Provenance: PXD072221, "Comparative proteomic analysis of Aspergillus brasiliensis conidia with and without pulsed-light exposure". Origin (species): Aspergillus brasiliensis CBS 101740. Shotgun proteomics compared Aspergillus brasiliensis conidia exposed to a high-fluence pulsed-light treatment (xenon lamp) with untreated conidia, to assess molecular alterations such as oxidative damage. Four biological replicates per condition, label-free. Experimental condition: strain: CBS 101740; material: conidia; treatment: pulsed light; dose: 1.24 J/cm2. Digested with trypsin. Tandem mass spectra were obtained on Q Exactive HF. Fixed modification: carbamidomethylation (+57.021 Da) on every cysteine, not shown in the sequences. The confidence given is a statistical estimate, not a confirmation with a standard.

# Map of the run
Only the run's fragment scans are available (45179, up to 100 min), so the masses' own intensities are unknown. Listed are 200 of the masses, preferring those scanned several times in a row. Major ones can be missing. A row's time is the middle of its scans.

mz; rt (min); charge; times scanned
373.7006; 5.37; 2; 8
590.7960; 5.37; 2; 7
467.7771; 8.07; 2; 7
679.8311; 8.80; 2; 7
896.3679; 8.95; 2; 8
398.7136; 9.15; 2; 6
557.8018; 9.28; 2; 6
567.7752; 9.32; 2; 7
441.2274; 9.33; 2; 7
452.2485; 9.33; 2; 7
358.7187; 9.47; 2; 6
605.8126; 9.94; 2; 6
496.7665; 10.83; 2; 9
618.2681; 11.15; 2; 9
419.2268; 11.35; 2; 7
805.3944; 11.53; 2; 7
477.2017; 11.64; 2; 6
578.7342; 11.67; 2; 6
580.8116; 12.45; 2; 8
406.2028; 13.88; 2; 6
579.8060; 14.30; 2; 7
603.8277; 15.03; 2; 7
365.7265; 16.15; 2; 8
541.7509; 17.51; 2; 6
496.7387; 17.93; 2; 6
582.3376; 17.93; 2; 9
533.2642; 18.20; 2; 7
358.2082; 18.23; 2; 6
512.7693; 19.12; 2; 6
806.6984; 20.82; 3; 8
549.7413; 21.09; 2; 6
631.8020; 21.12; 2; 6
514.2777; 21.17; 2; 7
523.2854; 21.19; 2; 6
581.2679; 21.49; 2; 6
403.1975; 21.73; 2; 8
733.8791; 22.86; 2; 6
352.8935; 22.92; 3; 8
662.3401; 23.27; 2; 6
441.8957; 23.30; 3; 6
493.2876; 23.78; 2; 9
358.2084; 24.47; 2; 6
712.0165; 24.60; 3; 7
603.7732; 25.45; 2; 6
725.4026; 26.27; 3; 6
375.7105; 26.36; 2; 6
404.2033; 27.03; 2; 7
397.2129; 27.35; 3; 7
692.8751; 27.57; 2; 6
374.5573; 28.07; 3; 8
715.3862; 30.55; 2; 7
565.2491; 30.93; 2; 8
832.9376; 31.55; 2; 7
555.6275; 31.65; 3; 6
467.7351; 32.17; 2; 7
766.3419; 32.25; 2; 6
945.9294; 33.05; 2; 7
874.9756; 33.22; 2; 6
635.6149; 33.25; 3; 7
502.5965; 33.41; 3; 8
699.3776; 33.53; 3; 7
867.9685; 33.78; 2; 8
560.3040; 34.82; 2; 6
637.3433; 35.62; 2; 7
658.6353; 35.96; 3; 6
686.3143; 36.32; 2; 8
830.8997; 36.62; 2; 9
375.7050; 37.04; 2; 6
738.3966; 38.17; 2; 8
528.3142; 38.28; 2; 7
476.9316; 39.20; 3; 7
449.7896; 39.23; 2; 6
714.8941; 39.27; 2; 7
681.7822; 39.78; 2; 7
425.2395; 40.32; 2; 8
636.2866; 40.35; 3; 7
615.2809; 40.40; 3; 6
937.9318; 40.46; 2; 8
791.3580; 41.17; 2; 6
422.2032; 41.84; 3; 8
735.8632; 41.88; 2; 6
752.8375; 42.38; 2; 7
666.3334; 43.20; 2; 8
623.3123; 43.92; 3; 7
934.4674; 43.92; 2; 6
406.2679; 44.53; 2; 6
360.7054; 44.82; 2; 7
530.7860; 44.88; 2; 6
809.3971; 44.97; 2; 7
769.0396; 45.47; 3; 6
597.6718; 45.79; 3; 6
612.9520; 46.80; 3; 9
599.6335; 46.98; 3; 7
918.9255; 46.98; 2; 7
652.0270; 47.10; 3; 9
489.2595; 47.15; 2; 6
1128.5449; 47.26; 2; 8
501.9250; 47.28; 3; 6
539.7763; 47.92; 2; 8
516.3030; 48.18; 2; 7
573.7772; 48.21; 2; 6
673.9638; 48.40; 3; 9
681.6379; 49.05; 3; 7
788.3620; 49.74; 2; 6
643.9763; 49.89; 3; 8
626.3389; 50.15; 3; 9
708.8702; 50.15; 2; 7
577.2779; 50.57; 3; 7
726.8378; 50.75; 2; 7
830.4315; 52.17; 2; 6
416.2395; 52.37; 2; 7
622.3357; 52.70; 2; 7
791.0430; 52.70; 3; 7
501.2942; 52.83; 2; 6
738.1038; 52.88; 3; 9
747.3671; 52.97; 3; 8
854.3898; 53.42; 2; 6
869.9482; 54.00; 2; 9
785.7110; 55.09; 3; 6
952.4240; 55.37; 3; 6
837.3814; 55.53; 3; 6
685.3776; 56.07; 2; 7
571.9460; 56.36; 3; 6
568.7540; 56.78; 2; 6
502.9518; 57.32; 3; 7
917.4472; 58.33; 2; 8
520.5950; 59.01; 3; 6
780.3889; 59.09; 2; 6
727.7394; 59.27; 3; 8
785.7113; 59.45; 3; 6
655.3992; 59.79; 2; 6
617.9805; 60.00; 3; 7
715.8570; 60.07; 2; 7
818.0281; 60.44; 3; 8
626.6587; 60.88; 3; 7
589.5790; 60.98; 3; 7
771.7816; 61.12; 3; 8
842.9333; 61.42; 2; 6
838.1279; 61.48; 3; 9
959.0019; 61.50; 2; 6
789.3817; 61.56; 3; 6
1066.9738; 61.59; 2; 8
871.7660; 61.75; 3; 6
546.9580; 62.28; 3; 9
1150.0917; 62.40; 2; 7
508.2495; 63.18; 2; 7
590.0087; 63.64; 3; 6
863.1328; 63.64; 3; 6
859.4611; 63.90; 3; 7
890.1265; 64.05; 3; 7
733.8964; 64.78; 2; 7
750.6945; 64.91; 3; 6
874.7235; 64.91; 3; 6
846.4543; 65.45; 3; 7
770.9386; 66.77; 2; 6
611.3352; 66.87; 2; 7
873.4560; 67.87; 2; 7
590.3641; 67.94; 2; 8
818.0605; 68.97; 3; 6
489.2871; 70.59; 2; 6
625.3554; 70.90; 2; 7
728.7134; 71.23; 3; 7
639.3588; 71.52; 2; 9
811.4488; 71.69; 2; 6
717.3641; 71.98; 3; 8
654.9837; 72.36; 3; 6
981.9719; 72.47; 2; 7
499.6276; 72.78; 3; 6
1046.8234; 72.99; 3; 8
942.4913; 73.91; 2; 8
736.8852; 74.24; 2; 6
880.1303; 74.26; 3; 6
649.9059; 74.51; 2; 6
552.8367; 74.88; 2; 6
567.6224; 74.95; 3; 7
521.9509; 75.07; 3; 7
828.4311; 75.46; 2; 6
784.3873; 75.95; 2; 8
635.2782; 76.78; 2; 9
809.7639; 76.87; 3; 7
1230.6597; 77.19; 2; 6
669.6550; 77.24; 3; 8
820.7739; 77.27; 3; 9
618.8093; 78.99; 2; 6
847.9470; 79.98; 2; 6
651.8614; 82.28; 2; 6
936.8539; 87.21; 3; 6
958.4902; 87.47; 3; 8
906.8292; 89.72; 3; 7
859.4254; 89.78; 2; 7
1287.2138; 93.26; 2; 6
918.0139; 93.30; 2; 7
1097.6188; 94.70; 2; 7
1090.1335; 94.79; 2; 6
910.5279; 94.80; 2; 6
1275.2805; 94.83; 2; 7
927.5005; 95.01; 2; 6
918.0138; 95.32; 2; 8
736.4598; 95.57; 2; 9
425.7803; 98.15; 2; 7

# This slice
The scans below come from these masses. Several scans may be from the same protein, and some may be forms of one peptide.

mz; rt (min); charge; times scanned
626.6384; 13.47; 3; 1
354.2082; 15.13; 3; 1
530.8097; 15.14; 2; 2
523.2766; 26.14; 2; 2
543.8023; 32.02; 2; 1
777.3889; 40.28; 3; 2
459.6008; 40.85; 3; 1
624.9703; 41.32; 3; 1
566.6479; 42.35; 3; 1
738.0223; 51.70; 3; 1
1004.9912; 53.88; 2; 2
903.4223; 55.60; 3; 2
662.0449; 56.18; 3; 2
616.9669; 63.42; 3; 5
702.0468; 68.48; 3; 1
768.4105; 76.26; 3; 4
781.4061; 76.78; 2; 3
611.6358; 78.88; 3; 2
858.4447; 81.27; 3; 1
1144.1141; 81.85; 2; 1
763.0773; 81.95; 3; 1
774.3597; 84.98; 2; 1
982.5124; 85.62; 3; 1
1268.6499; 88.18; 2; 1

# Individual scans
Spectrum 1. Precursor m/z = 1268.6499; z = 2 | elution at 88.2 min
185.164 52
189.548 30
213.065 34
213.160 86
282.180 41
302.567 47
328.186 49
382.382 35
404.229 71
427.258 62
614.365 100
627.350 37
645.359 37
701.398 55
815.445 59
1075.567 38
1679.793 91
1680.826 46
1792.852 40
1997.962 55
Call: VLVDIGFLSDEGSEFLNSPIAWK (0.90)
From: Saccharopine dehydrogenase [NADP(+), L-glutamate-forming] (ASPBRDRAFT_75673, A0A1L9UHD6)
Fragment annotation: 185.164 a2, 213.160 b2, 282.180 int. PIA, 328.186 int. LVD, 404.229 y3, 427.258 b4, 614.365 y5, 701.398 y6, 815.445 y7, 1679.793 y15

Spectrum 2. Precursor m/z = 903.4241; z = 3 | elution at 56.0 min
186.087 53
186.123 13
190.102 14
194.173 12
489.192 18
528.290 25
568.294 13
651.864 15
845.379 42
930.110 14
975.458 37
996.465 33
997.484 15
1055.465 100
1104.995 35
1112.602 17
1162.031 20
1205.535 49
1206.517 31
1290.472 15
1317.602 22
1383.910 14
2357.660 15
Call: ANISNVCFLSSAGCDLAERDQQPR (0.90)
From: NmrA-like domain-containing protein (ASPBRDRAFT_208055, A0A1L9UF33)
Fragment annotation: 186.087 b2, 528.290 y4, 845.379 y15²⁺, 975.458 y17²⁺, 1055.465 y18²⁺, 1104.995 y19²⁺, 1112.602 y9, 1162.031 y20²⁺, 1205.535 y21²⁺

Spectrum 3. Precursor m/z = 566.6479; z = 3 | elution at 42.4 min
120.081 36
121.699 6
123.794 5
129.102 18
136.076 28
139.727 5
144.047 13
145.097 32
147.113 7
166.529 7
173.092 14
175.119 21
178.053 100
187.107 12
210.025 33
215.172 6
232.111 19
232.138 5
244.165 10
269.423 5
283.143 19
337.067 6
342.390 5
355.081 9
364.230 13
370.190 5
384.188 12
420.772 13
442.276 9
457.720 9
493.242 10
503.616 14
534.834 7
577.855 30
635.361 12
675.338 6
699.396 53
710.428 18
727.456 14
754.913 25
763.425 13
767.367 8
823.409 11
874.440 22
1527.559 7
Call: TAQGADSNILPSVIRR (0.90)
From: aspartyl aminopeptidase (ASPBRDRAFT_116002, A0A1L9UVG8)
Fragment annotation: 145.097 a2, 173.092 b2, 175.119 y1, 283.143 b3-H2O, 364.230 y6²⁺, 420.772 y7²⁺, 577.855 y10²⁺, 635.361 y11²⁺, 699.396 y13²⁺, 710.428 y6-NH3, 727.456 y6, 754.913 y14-NH3²⁺, 763.425 y14²⁺

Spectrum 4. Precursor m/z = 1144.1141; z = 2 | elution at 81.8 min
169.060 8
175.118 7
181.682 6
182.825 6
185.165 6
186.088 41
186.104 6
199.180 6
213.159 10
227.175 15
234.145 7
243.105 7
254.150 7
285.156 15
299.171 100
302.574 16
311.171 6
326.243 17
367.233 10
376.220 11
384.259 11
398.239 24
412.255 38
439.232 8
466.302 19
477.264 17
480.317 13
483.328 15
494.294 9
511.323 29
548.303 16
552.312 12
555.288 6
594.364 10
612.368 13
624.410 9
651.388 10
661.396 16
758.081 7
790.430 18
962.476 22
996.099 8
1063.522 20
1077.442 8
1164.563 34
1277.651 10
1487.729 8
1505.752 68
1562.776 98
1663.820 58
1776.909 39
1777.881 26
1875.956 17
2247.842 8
Call: GQLIVLTGPMLTTGDELATAASK (0.99)
From: NmrA-like domain-containing protein (ASPBRDRAFT_208055, A0A1L9UF33)
Fragment annotation: 169.060 b2-NH3, 185.165 int. IV-CO, 186.088 b2, 199.180 int. LI-CO, 213.159 int. IV, 227.175 int. LI, 234.145 y2, 299.171 b3, 326.243 int. LIV, 376.220 y4, 384.259 a4, 412.255 b4, 477.264 y5, 483.328 a5, 494.294 b5-NH3, 511.323 b5, 548.303 y6, 624.410 b6, 661.396 y7, 790.430 y8, 962.476 y10, 1063.522 y11, 1164.563 y12, 1277.651 y13, 1487.729 y15-H2O, 1505.752 y15, 1562.776 y16, 1663.820 y17, 1776.909 y18, 1875.956 y19

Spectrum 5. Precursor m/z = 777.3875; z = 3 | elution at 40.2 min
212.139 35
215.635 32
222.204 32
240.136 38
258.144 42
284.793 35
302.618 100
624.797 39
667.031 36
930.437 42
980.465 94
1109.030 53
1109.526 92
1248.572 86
Call: IGSLTCLSIHPNADSCKELSK (0.60)
From: NmrA-like domain-containing protein (ASPBRDRAFT_208055, A0A1L9UF33), if the peptide is right
Fragment annotation: 240.136 b3-H2O, 258.144 b3, 624.797 y11²⁺, 980.465 y17²⁺, 1109.030 y20²⁺, 1109.526 y20²⁺ isotope

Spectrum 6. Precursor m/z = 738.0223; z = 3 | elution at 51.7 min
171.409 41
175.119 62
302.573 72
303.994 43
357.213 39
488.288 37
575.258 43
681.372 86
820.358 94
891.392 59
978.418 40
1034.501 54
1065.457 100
Call: KANISNVCFLSSAGCDLAER (0.90)
From: NmrA-like domain-containing protein (ASPBRDRAFT_208055, A0A1L9UF33)
Fragment annotation: 175.119 y1, 820.358 y7, 891.392 y8, 978.418 y9, 1034.501 b9, 1065.457 y10

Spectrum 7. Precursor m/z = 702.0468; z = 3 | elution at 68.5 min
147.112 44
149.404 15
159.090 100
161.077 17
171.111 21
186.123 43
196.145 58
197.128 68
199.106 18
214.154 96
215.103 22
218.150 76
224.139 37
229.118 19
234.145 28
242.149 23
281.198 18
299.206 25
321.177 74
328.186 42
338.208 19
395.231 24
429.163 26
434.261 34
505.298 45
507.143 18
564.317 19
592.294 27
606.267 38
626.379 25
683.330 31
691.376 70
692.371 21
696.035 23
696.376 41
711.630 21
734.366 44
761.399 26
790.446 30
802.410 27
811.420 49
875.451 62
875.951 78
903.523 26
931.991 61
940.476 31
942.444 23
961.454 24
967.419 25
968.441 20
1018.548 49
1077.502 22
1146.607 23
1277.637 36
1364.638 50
Call: QILGATSSAEKDLVWAISSK (0.99)
From: Saccharopine dehydrogenase [NADP(+), L-glutamate-forming] (ASPBRDRAFT_75673, A0A1L9UHD6)
Fragment annotation: 147.112 y1, 159.090 imm W, 171.111 int. LG, 214.154 a2, 224.139 b2-H2O, 229.118 int. DL, 234.145 y2, 242.149 b2, 321.177 y3, 328.186 int. DLV, 338.208 b3-NH3, 395.231 b4-NH3, 434.261 y4, 505.298 y5, 592.294 b12-H2O²⁺, 691.376 y6, 696.035 parent-H2O³⁺, 696.376 parent-NH3³⁺, 790.446 y7, 802.410 y15-H2O²⁺, 811.420 y15²⁺, 875.451 y17²⁺, 875.951 y17²⁺ isotope, 903.523 y8, 931.991 y18²⁺, 940.476 b10-H2O, 1018.548 y9

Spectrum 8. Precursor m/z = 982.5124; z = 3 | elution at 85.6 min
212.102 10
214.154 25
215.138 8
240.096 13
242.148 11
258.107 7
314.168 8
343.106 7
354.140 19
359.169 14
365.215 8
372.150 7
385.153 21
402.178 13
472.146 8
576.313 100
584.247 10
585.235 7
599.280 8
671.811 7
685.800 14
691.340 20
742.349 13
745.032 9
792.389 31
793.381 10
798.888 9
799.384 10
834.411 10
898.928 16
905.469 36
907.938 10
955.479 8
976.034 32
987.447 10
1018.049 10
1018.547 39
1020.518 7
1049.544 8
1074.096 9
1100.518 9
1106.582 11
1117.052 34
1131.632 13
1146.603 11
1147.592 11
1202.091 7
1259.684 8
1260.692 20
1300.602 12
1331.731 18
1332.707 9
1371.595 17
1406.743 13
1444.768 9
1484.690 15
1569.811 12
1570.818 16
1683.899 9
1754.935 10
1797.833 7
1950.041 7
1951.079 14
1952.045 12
Call: QLCITSADGHTGFLIAELILTDPNFAK (0.90)
From: NmrA-like domain-containing protein (ASPBRDRAFT_208055, A0A1L9UF33)
Fragment annotation: 212.102 int. PN, 214.154 a2, 215.138 int. IT, 242.148 b2, 314.168 int. IAE, 359.169 int. PNF, 365.215 y3, 385.153 b3-NH3, 402.178 b3, 576.313 y5, 584.247 b11-NH3²⁺, 599.280 b5-NH3, 685.800 b13-H2O²⁺, 691.340 y6, 742.349 b14-H2O²⁺, 792.389 y7, 798.888 b15-H2O²⁺, 799.384 b15-NH3²⁺, 834.411 b16-H2O²⁺, 898.928 b17-H2O²⁺, 905.469 y8, 907.938 b17²⁺, 955.479 b18-H2O²⁺, 1018.547 y9, 1131.632 y10, 1260.692 y11, 1331.731 y12, 1371.595 b13-NH3, 1484.690 b14-NH3, 1797.833 b17-NH3

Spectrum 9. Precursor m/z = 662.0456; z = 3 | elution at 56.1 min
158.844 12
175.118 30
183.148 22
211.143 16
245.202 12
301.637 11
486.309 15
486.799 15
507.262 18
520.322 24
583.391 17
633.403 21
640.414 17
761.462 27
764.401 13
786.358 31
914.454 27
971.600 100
Call: KAGEDVGEKVPLQLFVVR (0.90)
From: aspartyl aminopeptidase (ASPBRDRAFT_116002, A0A1L9UVG8)
Fragment annotation: 175.118 y1, 183.148 int. PL-CO, 211.143 int. PL, 486.309 y8²⁺, 507.262 b10²⁺, 520.322 y4, 633.403 y5, 761.462 y6, 786.358 b8, 914.454 b9, 971.600 y8

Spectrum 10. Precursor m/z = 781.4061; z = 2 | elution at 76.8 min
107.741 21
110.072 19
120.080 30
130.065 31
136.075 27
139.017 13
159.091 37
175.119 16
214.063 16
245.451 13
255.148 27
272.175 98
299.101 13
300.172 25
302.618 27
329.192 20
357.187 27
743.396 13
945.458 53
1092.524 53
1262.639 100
Call: WIGLFSDEQITPR (0.99)
From: Saccharopine dehydrogenase [NADP(+), L-glutamate-forming] (ASPBRDRAFT_75673, A0A1L9UHD6)
Fragment annotation: 120.080 imm F, 159.091 imm W, 175.119 y1, 255.148 y2-NH3, 272.175 y2, 300.172 b2, 329.192 a3, 357.187 b3, 743.396 y6, 945.458 y8, 1092.524 y9, 1262.639 y11

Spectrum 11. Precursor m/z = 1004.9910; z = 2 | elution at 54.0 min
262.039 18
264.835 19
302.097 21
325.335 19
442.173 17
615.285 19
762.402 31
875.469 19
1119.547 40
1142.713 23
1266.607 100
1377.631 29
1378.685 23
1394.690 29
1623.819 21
Call: SLGEDLQFEDISEAEAKK (0.90)
From: NmrA-like domain-containing protein (ASPBRDRAFT_208055, A0A1L9UF33)
Fragment annotation: 302.097 int. GED, 762.402 y7, 875.469 y8, 1119.547 y10, 1266.607 y11, 1377.631 y12-NH3, 1394.690 y12

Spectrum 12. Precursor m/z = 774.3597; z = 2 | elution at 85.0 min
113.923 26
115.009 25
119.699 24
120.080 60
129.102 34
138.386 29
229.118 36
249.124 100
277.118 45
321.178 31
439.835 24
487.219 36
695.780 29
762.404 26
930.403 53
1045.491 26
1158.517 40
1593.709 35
Call: EFIDLEAMFMSSK (0.90)
From: NmrA-like domain-containing protein (ASPBRDRAFT_208055, A0A1L9UF33)
Fragment annotation: 120.080 imm F, 129.102 y1-H2O, 229.118 int. ID, 249.124 a2, 277.118 b2, 321.178 y3, 487.219 b4-H2O, 930.403 y8, 1158.517 y10

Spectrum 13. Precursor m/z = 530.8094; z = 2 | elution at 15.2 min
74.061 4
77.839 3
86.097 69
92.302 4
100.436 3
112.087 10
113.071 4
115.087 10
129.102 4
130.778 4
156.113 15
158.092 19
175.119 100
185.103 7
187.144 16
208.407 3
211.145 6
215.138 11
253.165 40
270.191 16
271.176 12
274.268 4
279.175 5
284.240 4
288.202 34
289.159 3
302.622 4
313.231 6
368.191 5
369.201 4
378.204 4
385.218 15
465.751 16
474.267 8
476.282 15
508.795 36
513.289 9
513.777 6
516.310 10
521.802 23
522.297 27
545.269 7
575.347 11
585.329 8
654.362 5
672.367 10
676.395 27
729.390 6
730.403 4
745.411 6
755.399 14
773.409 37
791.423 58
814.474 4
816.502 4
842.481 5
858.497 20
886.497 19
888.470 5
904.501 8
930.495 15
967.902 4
Call: LRDTVSTLR (0.99)
From: NmrA-like domain-containing protein (ASPBRDRAFT_208055, A0A1L9UF33)
Fragment annotation: 74.061 imm T, 86.097 imm L/I, 112.087 imm R-NH3, 158.092 y1-NH3, 175.119 y1, 187.144 int. TL-CO, 215.138 int. TL, 253.165 b2-NH3, 270.191 b2, 271.176 y2-NH3, 279.175 y5-H2O²⁺, 288.202 y2, 368.191 b3-NH3, 378.204 b7-H2O²⁺, 385.218 b3, 465.751 y8-NH3²⁺, 474.267 y8²⁺, 476.282 y4, 521.802 parent-H2O²⁺, 522.297 parent-NH3²⁺, 575.347 y5, 585.329 b5, 654.362 b6-H2O, 672.367 b6, 676.395 y6, 755.399 b7-H2O, 773.409 b7, 791.423 y7, 858.497 a8, 886.497 b8, 930.495 y8-NH3

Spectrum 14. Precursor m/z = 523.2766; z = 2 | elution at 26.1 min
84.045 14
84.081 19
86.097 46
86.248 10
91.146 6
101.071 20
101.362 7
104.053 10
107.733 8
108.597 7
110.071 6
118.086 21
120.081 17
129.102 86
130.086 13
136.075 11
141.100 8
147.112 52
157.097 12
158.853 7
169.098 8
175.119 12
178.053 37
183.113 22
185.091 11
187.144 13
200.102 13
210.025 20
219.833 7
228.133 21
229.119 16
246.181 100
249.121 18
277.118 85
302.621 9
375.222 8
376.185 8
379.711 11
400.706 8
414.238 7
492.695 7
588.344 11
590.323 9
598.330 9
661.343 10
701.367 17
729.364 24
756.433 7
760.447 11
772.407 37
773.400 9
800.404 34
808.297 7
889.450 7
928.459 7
Call: GVTRPSMAQV (0.99)
From: MARVEL domain-containing protein (ASPBRDRAFT_33788, A0A1L9U8J0)
Fragment annotation: 84.045 imm Q-NH3, 101.071 imm Q, 104.053 imm M, 118.086 y1, 129.102 a2, 157.097 b2, 228.133 y2-H2O, 229.119 y2-NH3, 400.706 b8²⁺, 414.238 b4, 598.330 b6, 729.364 b7, 772.407 a8, 800.404 b8, 889.450 y8, 928.459 b9

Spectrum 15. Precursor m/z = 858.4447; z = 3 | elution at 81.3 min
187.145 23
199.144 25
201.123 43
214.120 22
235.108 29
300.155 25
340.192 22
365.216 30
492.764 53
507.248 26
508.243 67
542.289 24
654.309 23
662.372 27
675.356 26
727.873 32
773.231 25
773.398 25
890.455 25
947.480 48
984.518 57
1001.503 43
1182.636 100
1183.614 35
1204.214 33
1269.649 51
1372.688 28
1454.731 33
Call: QPALDFLSFVNASPTPFHAVQSAK at M+1 (0.60)
From: aspartyl aminopeptidase (ASPBRDRAFT_116002, A0A1L9UVG8), if the peptide is right
Fragment annotation: 201.123 y2-NH3, 235.108 int. SF, 300.155 int. ALD, 492.764 y9²⁺, 507.248 b5-H2O, 508.243 b5-NH3, 654.309 b6-H2O, 727.873 y14²⁺, 984.518 y9, 1001.503 b9-H2O, 1182.636 y11, 1269.649 y12, 1372.688 b13-H2O, 1454.731 y14

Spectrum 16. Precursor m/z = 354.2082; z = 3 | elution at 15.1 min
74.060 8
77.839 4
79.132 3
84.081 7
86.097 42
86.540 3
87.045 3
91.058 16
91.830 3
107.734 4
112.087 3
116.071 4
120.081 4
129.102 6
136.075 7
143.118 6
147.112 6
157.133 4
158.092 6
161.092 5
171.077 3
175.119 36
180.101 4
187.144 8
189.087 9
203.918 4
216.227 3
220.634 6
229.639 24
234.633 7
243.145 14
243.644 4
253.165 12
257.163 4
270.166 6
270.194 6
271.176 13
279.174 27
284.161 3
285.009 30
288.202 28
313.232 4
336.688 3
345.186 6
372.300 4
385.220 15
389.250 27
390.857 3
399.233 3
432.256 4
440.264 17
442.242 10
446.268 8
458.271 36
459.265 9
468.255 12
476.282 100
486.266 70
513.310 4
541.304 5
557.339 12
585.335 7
The same neutral mass as scan 13, at another charge and at about the same time. Shared peaks include that scan's b2, b3, b5, y1, y2 and y4.
Call: LRDTVSTLR (0.99)
From: NmrA-like domain-containing protein (ASPBRDRAFT_208055, A0A1L9UF33)
Fragment annotation: 74.060 imm T, 86.097 imm L/I, 112.087 imm R-NH3, 158.092 y1-NH3, 161.092 int. ST-CO, 171.077 int. ST-H2O, 175.119 y1, 189.087 int. ST, 229.639 y4-H2O²⁺, 234.633 b4-H2O²⁺, 253.165 b2-NH3, 270.194 b2, 271.176 y2-NH3, 279.174 y5-H2O²⁺, 288.202 y2, 336.688 b6²⁺, 385.220 b3, 389.250 y3, 458.271 y4-H2O, 468.255 b4-H2O, 476.282 y4, 486.266 b4, 557.339 y5-H2O, 585.335 b5

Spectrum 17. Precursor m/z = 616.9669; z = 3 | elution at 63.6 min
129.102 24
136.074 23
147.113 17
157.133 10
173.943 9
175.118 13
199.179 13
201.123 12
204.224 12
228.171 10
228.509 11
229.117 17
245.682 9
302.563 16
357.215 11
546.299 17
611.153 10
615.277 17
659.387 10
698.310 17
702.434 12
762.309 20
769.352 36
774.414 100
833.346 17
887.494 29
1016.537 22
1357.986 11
Call: LREFIDLEAM[+15.9949]FM[+15.9949]SSK (0.99)
From: NmrA-like domain-containing protein (ASPBRDRAFT_208055, A0A1L9UF33)
Fragment annotation: 129.102 y1-H2O, 147.113 y1, 201.123 int. ID-CO, 229.117 int. ID, 546.299 b4, 615.277 y5, 659.387 b5, 698.310 y6-CH4SO, 762.309 y6, 769.352 y7-CH4SO, 774.414 b6, 833.346 y7, 887.494 b7, 1016.537 b8

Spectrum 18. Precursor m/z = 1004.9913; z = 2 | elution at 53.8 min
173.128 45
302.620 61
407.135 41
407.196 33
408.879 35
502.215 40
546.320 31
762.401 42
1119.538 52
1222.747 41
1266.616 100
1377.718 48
Same precursor as scan 11 and at about the same time. The peaks in common include scan 11's y7, y10 and y11.
Call: SLGEDLQFEDISEAEAKK (0.90)
From: NmrA-like domain-containing protein (ASPBRDRAFT_208055, A0A1L9UF33)
Fragment annotation: 173.128 a2, 502.215 b5, 546.320 y5, 762.401 y7, 1119.538 y10, 1266.616 y11

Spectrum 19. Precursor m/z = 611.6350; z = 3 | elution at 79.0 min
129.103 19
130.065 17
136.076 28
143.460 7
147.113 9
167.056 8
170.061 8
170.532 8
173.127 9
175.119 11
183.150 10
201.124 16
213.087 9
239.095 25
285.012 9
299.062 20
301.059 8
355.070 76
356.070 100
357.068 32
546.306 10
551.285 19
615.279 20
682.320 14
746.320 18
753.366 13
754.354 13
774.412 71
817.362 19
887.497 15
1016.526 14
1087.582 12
Compared with scan 17, the neutral mass is about 16.00 Da lighter. Recurring here: scan 17's b4, b6, b7, y1 and y5. Shifted by that mass: scan 17's y6 to 746.320, y7 to 817.362.
Call: LREFIDLEAMFM[+15.9949]SSK (0.98)
From: NmrA-like domain-containing protein (ASPBRDRAFT_208055, A0A1L9UF33)
Fragment annotation: 129.103 y1-H2O, 147.113 y1, 546.306 b4, 551.285 y5-CH4SO, 615.279 y5, 682.320 y6-CH4SO, 746.320 y6, 774.412 b6, 817.362 y7, 887.497 b7, 1087.582 b9

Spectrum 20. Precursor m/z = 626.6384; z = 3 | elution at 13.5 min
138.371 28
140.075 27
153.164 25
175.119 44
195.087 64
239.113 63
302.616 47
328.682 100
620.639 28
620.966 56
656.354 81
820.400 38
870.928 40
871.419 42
Call: HTVIEGGEFHDPNNRR (0.90)
From: Terrelysin (ASPBRDRAFT_197000, A0A1L9UF42)
Fragment annotation: 175.119 y1, 239.113 b2, 328.682 y5²⁺, 620.639 parent-H2O³⁺, 620.966 parent-NH3³⁺, 656.354 y5, 820.400 y14²⁺, 870.928 y15²⁺

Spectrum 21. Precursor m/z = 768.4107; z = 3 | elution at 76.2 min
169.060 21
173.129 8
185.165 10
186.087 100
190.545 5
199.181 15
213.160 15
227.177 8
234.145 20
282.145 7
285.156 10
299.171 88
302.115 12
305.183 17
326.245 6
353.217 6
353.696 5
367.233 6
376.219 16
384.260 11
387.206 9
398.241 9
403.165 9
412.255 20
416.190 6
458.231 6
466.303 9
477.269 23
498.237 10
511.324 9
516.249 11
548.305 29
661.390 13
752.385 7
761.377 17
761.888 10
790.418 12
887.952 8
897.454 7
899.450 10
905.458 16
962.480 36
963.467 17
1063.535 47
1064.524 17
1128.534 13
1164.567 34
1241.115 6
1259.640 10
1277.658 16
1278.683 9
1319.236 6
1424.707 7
Against scan 4, this peptide measures about 16.00 Da heavier. Shared peaks include that scan's y5, y6, y7, y8, y10, y11, y12 and y13.
Call: GQLIVLTGPM[+15.9949]LTTGDELATAASK (0.99)
From: NmrA-like domain-containing protein (ASPBRDRAFT_208055, A0A1L9UF33)
Fragment annotation: 169.060 b2-NH3, 185.165 int. IV-CO, 186.087 b2, 199.181 int. LI-CO, 213.160 int. IV, 227.177 int. LI, 234.145 y2, 282.145 b3-NH3, 299.171 b3, 302.115 int. GPM[+15.9949], 305.183 y3, 326.245 int. LIV, 376.219 y4, 384.260 a4, 387.206 y8-NH3²⁺, 403.165 int. TGPM[+15.9949], 412.255 b4, 477.269 y5, 511.324 b5, 548.305 y6, 661.390 y7, 752.385 y15-H2O²⁺, 761.377 y15²⁺, 790.418 y8, 887.952 y18-H2O²⁺, 905.458 y9, 962.480 y10, 1063.535 y11, 1164.567 y12, 1259.640 y13-H2O, 1277.658 y13, 1424.707 y14

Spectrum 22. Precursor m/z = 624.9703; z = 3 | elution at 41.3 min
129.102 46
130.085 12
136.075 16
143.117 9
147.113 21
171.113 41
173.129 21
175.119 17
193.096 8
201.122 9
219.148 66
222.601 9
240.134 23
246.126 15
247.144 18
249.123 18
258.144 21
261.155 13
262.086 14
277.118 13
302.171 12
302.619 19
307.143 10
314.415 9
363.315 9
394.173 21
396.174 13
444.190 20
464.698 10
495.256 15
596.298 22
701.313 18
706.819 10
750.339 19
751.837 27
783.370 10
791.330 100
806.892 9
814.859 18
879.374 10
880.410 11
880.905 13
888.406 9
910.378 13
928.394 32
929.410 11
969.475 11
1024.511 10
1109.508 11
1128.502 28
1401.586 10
Call: IGSLTCLSIHPNADSCK (0.99)
From: NmrA-like domain-containing protein (ASPBRDRAFT_208055, A0A1L9UF33)
Fragment annotation: 129.102 y1-H2O, 130.085 y1-NH3, 143.117 a2, 147.113 y1, 171.113 b2, 173.129 int. SL-CO, 201.122 int. SL, 240.134 b3-H2O, 258.144 b3, 262.086 int. TC, 302.171 int. SLT, 307.143 y2, 394.173 y3, 396.174 y7²⁺, 464.698 y8²⁺, 701.313 y12²⁺, 751.837 y13²⁺, 791.330 y7, 880.410 y16²⁺, 880.905 y16²⁺ isotope, 910.378 y8-H2O, 928.394 y8, 1128.502 y10

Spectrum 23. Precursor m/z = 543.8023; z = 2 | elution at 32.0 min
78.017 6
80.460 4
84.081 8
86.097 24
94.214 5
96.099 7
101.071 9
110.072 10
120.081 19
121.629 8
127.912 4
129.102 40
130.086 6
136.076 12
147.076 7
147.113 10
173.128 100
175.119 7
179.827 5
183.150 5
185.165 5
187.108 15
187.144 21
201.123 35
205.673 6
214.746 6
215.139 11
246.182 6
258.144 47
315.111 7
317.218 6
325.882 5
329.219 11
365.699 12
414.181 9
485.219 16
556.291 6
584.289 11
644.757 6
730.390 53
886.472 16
Call: TVGVPCGVAVK (0.99)
From: Saccharopine dehydrogenase [NADP(+), L-glutamate-forming] (ASPBRDRAFT_75673, A0A1L9UHD6)
Fragment annotation: 84.081 imm K-NH3, 129.102 y1-H2O, 130.086 y1-NH3, 147.113 y1, 173.128 a2, 201.123 b2, 246.182 y2, 258.144 b3, 315.111 int. PCG, 317.218 y3, 365.699 y7²⁺, 414.181 int. GVPC, 485.219 int. PCGVA, 584.289 int. PCGVAV, 730.390 y7, 886.472 y9

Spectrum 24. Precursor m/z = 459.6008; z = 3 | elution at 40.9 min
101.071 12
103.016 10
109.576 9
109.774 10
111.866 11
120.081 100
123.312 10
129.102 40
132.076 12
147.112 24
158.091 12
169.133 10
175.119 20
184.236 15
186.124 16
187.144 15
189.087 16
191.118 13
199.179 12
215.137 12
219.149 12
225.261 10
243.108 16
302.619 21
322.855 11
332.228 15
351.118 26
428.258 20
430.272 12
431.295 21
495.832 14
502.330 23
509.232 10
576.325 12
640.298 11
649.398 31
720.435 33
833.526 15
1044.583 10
Call: NQSTIIAFAVGKK (0.99)
From: aspartyl aminopeptidase (ASPBRDRAFT_116002, A0A1L9UVG8)
Fragment annotation: 101.071 imm Q, 120.081 imm F, 129.102 y1-H2O, 147.112 y1, 243.108 b2, 332.228 y3, 431.295 y4, 502.330 y5, 649.398 y6, 720.435 y7, 833.526 y8

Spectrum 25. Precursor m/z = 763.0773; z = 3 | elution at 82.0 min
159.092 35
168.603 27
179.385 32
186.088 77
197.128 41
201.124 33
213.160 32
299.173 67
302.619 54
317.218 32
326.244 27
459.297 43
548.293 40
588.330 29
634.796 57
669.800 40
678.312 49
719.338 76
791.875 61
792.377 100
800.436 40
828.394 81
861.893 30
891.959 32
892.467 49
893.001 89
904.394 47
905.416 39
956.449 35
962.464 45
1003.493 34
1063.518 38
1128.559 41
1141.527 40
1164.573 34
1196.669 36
The same neutral mass as scan 4, in a different charge state and at about the same time. Shared peaks include that scan's b2, b3, y10, y11 and y12.
Call: GQLIVLTGPMLTTGDELATAASK (0.60)
From: NmrA-like domain-containing protein (ASPBRDRAFT_208055, A0A1L9UF33), if the peptide is right
Fragment annotation: 186.088 b2, 299.173 b3, 962.464 y10, 1063.518 y11, 1164.573 y12

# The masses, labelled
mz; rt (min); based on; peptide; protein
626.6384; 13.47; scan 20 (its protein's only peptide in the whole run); HTVIEGGEFHDPNNRR; Terrelysin (A0A1L9UF42) (rests on one peptide)
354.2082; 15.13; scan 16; LRDTVSTLR; NmrA-like domain-containing protein (A0A1L9UF33)
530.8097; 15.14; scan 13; LRDTVSTLR; NmrA-like domain-containing protein (A0A1L9UF33)
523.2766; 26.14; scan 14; GVTRPSMAQV; MARVEL domain-containing protein (A0A1L9U8J0)
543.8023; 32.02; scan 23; TVGVPCGVAVK; Saccharopine dehydrogenase [NADP(+), L-glutamate-forming] (A0A1L9UHD6)
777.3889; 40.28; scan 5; IGSLTCLSIHPNADSCKELSK (uncertain); NmrA-like domain-containing protein (A0A1L9UF33), if the peptide is right
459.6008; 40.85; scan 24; NQSTIIAFAVGKK; aspartyl aminopeptidase (A0A1L9UVG8)
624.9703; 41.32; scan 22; IGSLTCLSIHPNADSCK; NmrA-like domain-containing protein (A0A1L9UF33)
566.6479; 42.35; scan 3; TAQGADSNILPSVIRR; aspartyl aminopeptidase (A0A1L9UVG8)
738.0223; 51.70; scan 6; KANISNVCFLSSAGCDLAER; NmrA-like domain-containing protein (A0A1L9UF33)
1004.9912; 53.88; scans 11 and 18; SLGEDLQFEDISEAEAKK; NmrA-like domain-containing protein (A0A1L9UF33)
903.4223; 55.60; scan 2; ANISNVCFLSSAGCDLAERDQQPR; NmrA-like domain-containing protein (A0A1L9UF33)
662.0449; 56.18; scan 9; KAGEDVGEKVPLQLFVVR; aspartyl aminopeptidase (A0A1L9UVG8)
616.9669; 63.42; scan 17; LREFIDLEAM[+15.9949]FM[+15.9949]SSK; NmrA-like domain-containing protein (A0A1L9UF33)
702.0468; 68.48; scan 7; QILGATSSAEKDLVWAISSK; Saccharopine dehydrogenase [NADP(+), L-glutamate-forming] (A0A1L9UHD6)
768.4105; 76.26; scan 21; GQLIVLTGPM[+15.9949]LTTGDELATAASK; NmrA-like domain-containing protein (A0A1L9UF33)
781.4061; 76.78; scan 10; WIGLFSDEQITPR; Saccharopine dehydrogenase [NADP(+), L-glutamate-forming] (A0A1L9UHD6)
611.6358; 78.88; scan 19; LREFIDLEAMFM[+15.9949]SSK; NmrA-like domain-containing protein (A0A1L9UF33)
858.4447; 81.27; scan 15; QPALDFLSFVNASPTPFHAVQSAK at M+1 (uncertain); aspartyl aminopeptidase (A0A1L9UVG8), if the peptide is right
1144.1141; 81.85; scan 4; GQLIVLTGPMLTTGDELATAASK; NmrA-like domain-containing protein (A0A1L9UF33)
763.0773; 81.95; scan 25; GQLIVLTGPMLTTGDELATAASK (uncertain); NmrA-like domain-containing protein (A0A1L9UF33), if the peptide is right
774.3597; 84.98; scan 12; EFIDLEAMFMSSK; NmrA-like domain-containing protein (A0A1L9UF33)
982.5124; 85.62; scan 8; QLCITSADGHTGFLIAELILTDPNFAK; NmrA-like domain-containing protein (A0A1L9UF33)
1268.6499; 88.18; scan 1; VLVDIGFLSDEGSEFLNSPIAWK; Saccharopine dehydrogenase [NADP(+), L-glutamate-forming] (A0A1L9UHD6)

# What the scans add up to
- Scans 1, 7, 10 and 23: 4 peptides of Saccharopine dehydrogenase [NADP(+), L-glutamate-forming] (ASPBRDRAFT_75673, A0A1L9UHD6). These scans cover residues 259-281, 286-305, 323-335 and 397-407 of its 448 residues.
- Scans 2, 4, 6, 8, 11, 12, 13, 16, 17, 18, 19, 21 and 22: 9 peptides of NmrA-like domain-containing protein (ASPBRDRAFT_208055, A0A1L9UF33). These scans cover residues 4-30, 32-48, 65-73, 103-142 and 218-258 of its 327 residues. Scans 5 and 25 may belong here too.
- Scans 3, 9 and 24: 3 peptides of aspartyl aminopeptidase (ASPBRDRAFT_116002, A0A1L9UVG8). These scans cover residues 66-78, 317-332 and 414-431 of its 498 residues. Scan 15 may belong here too.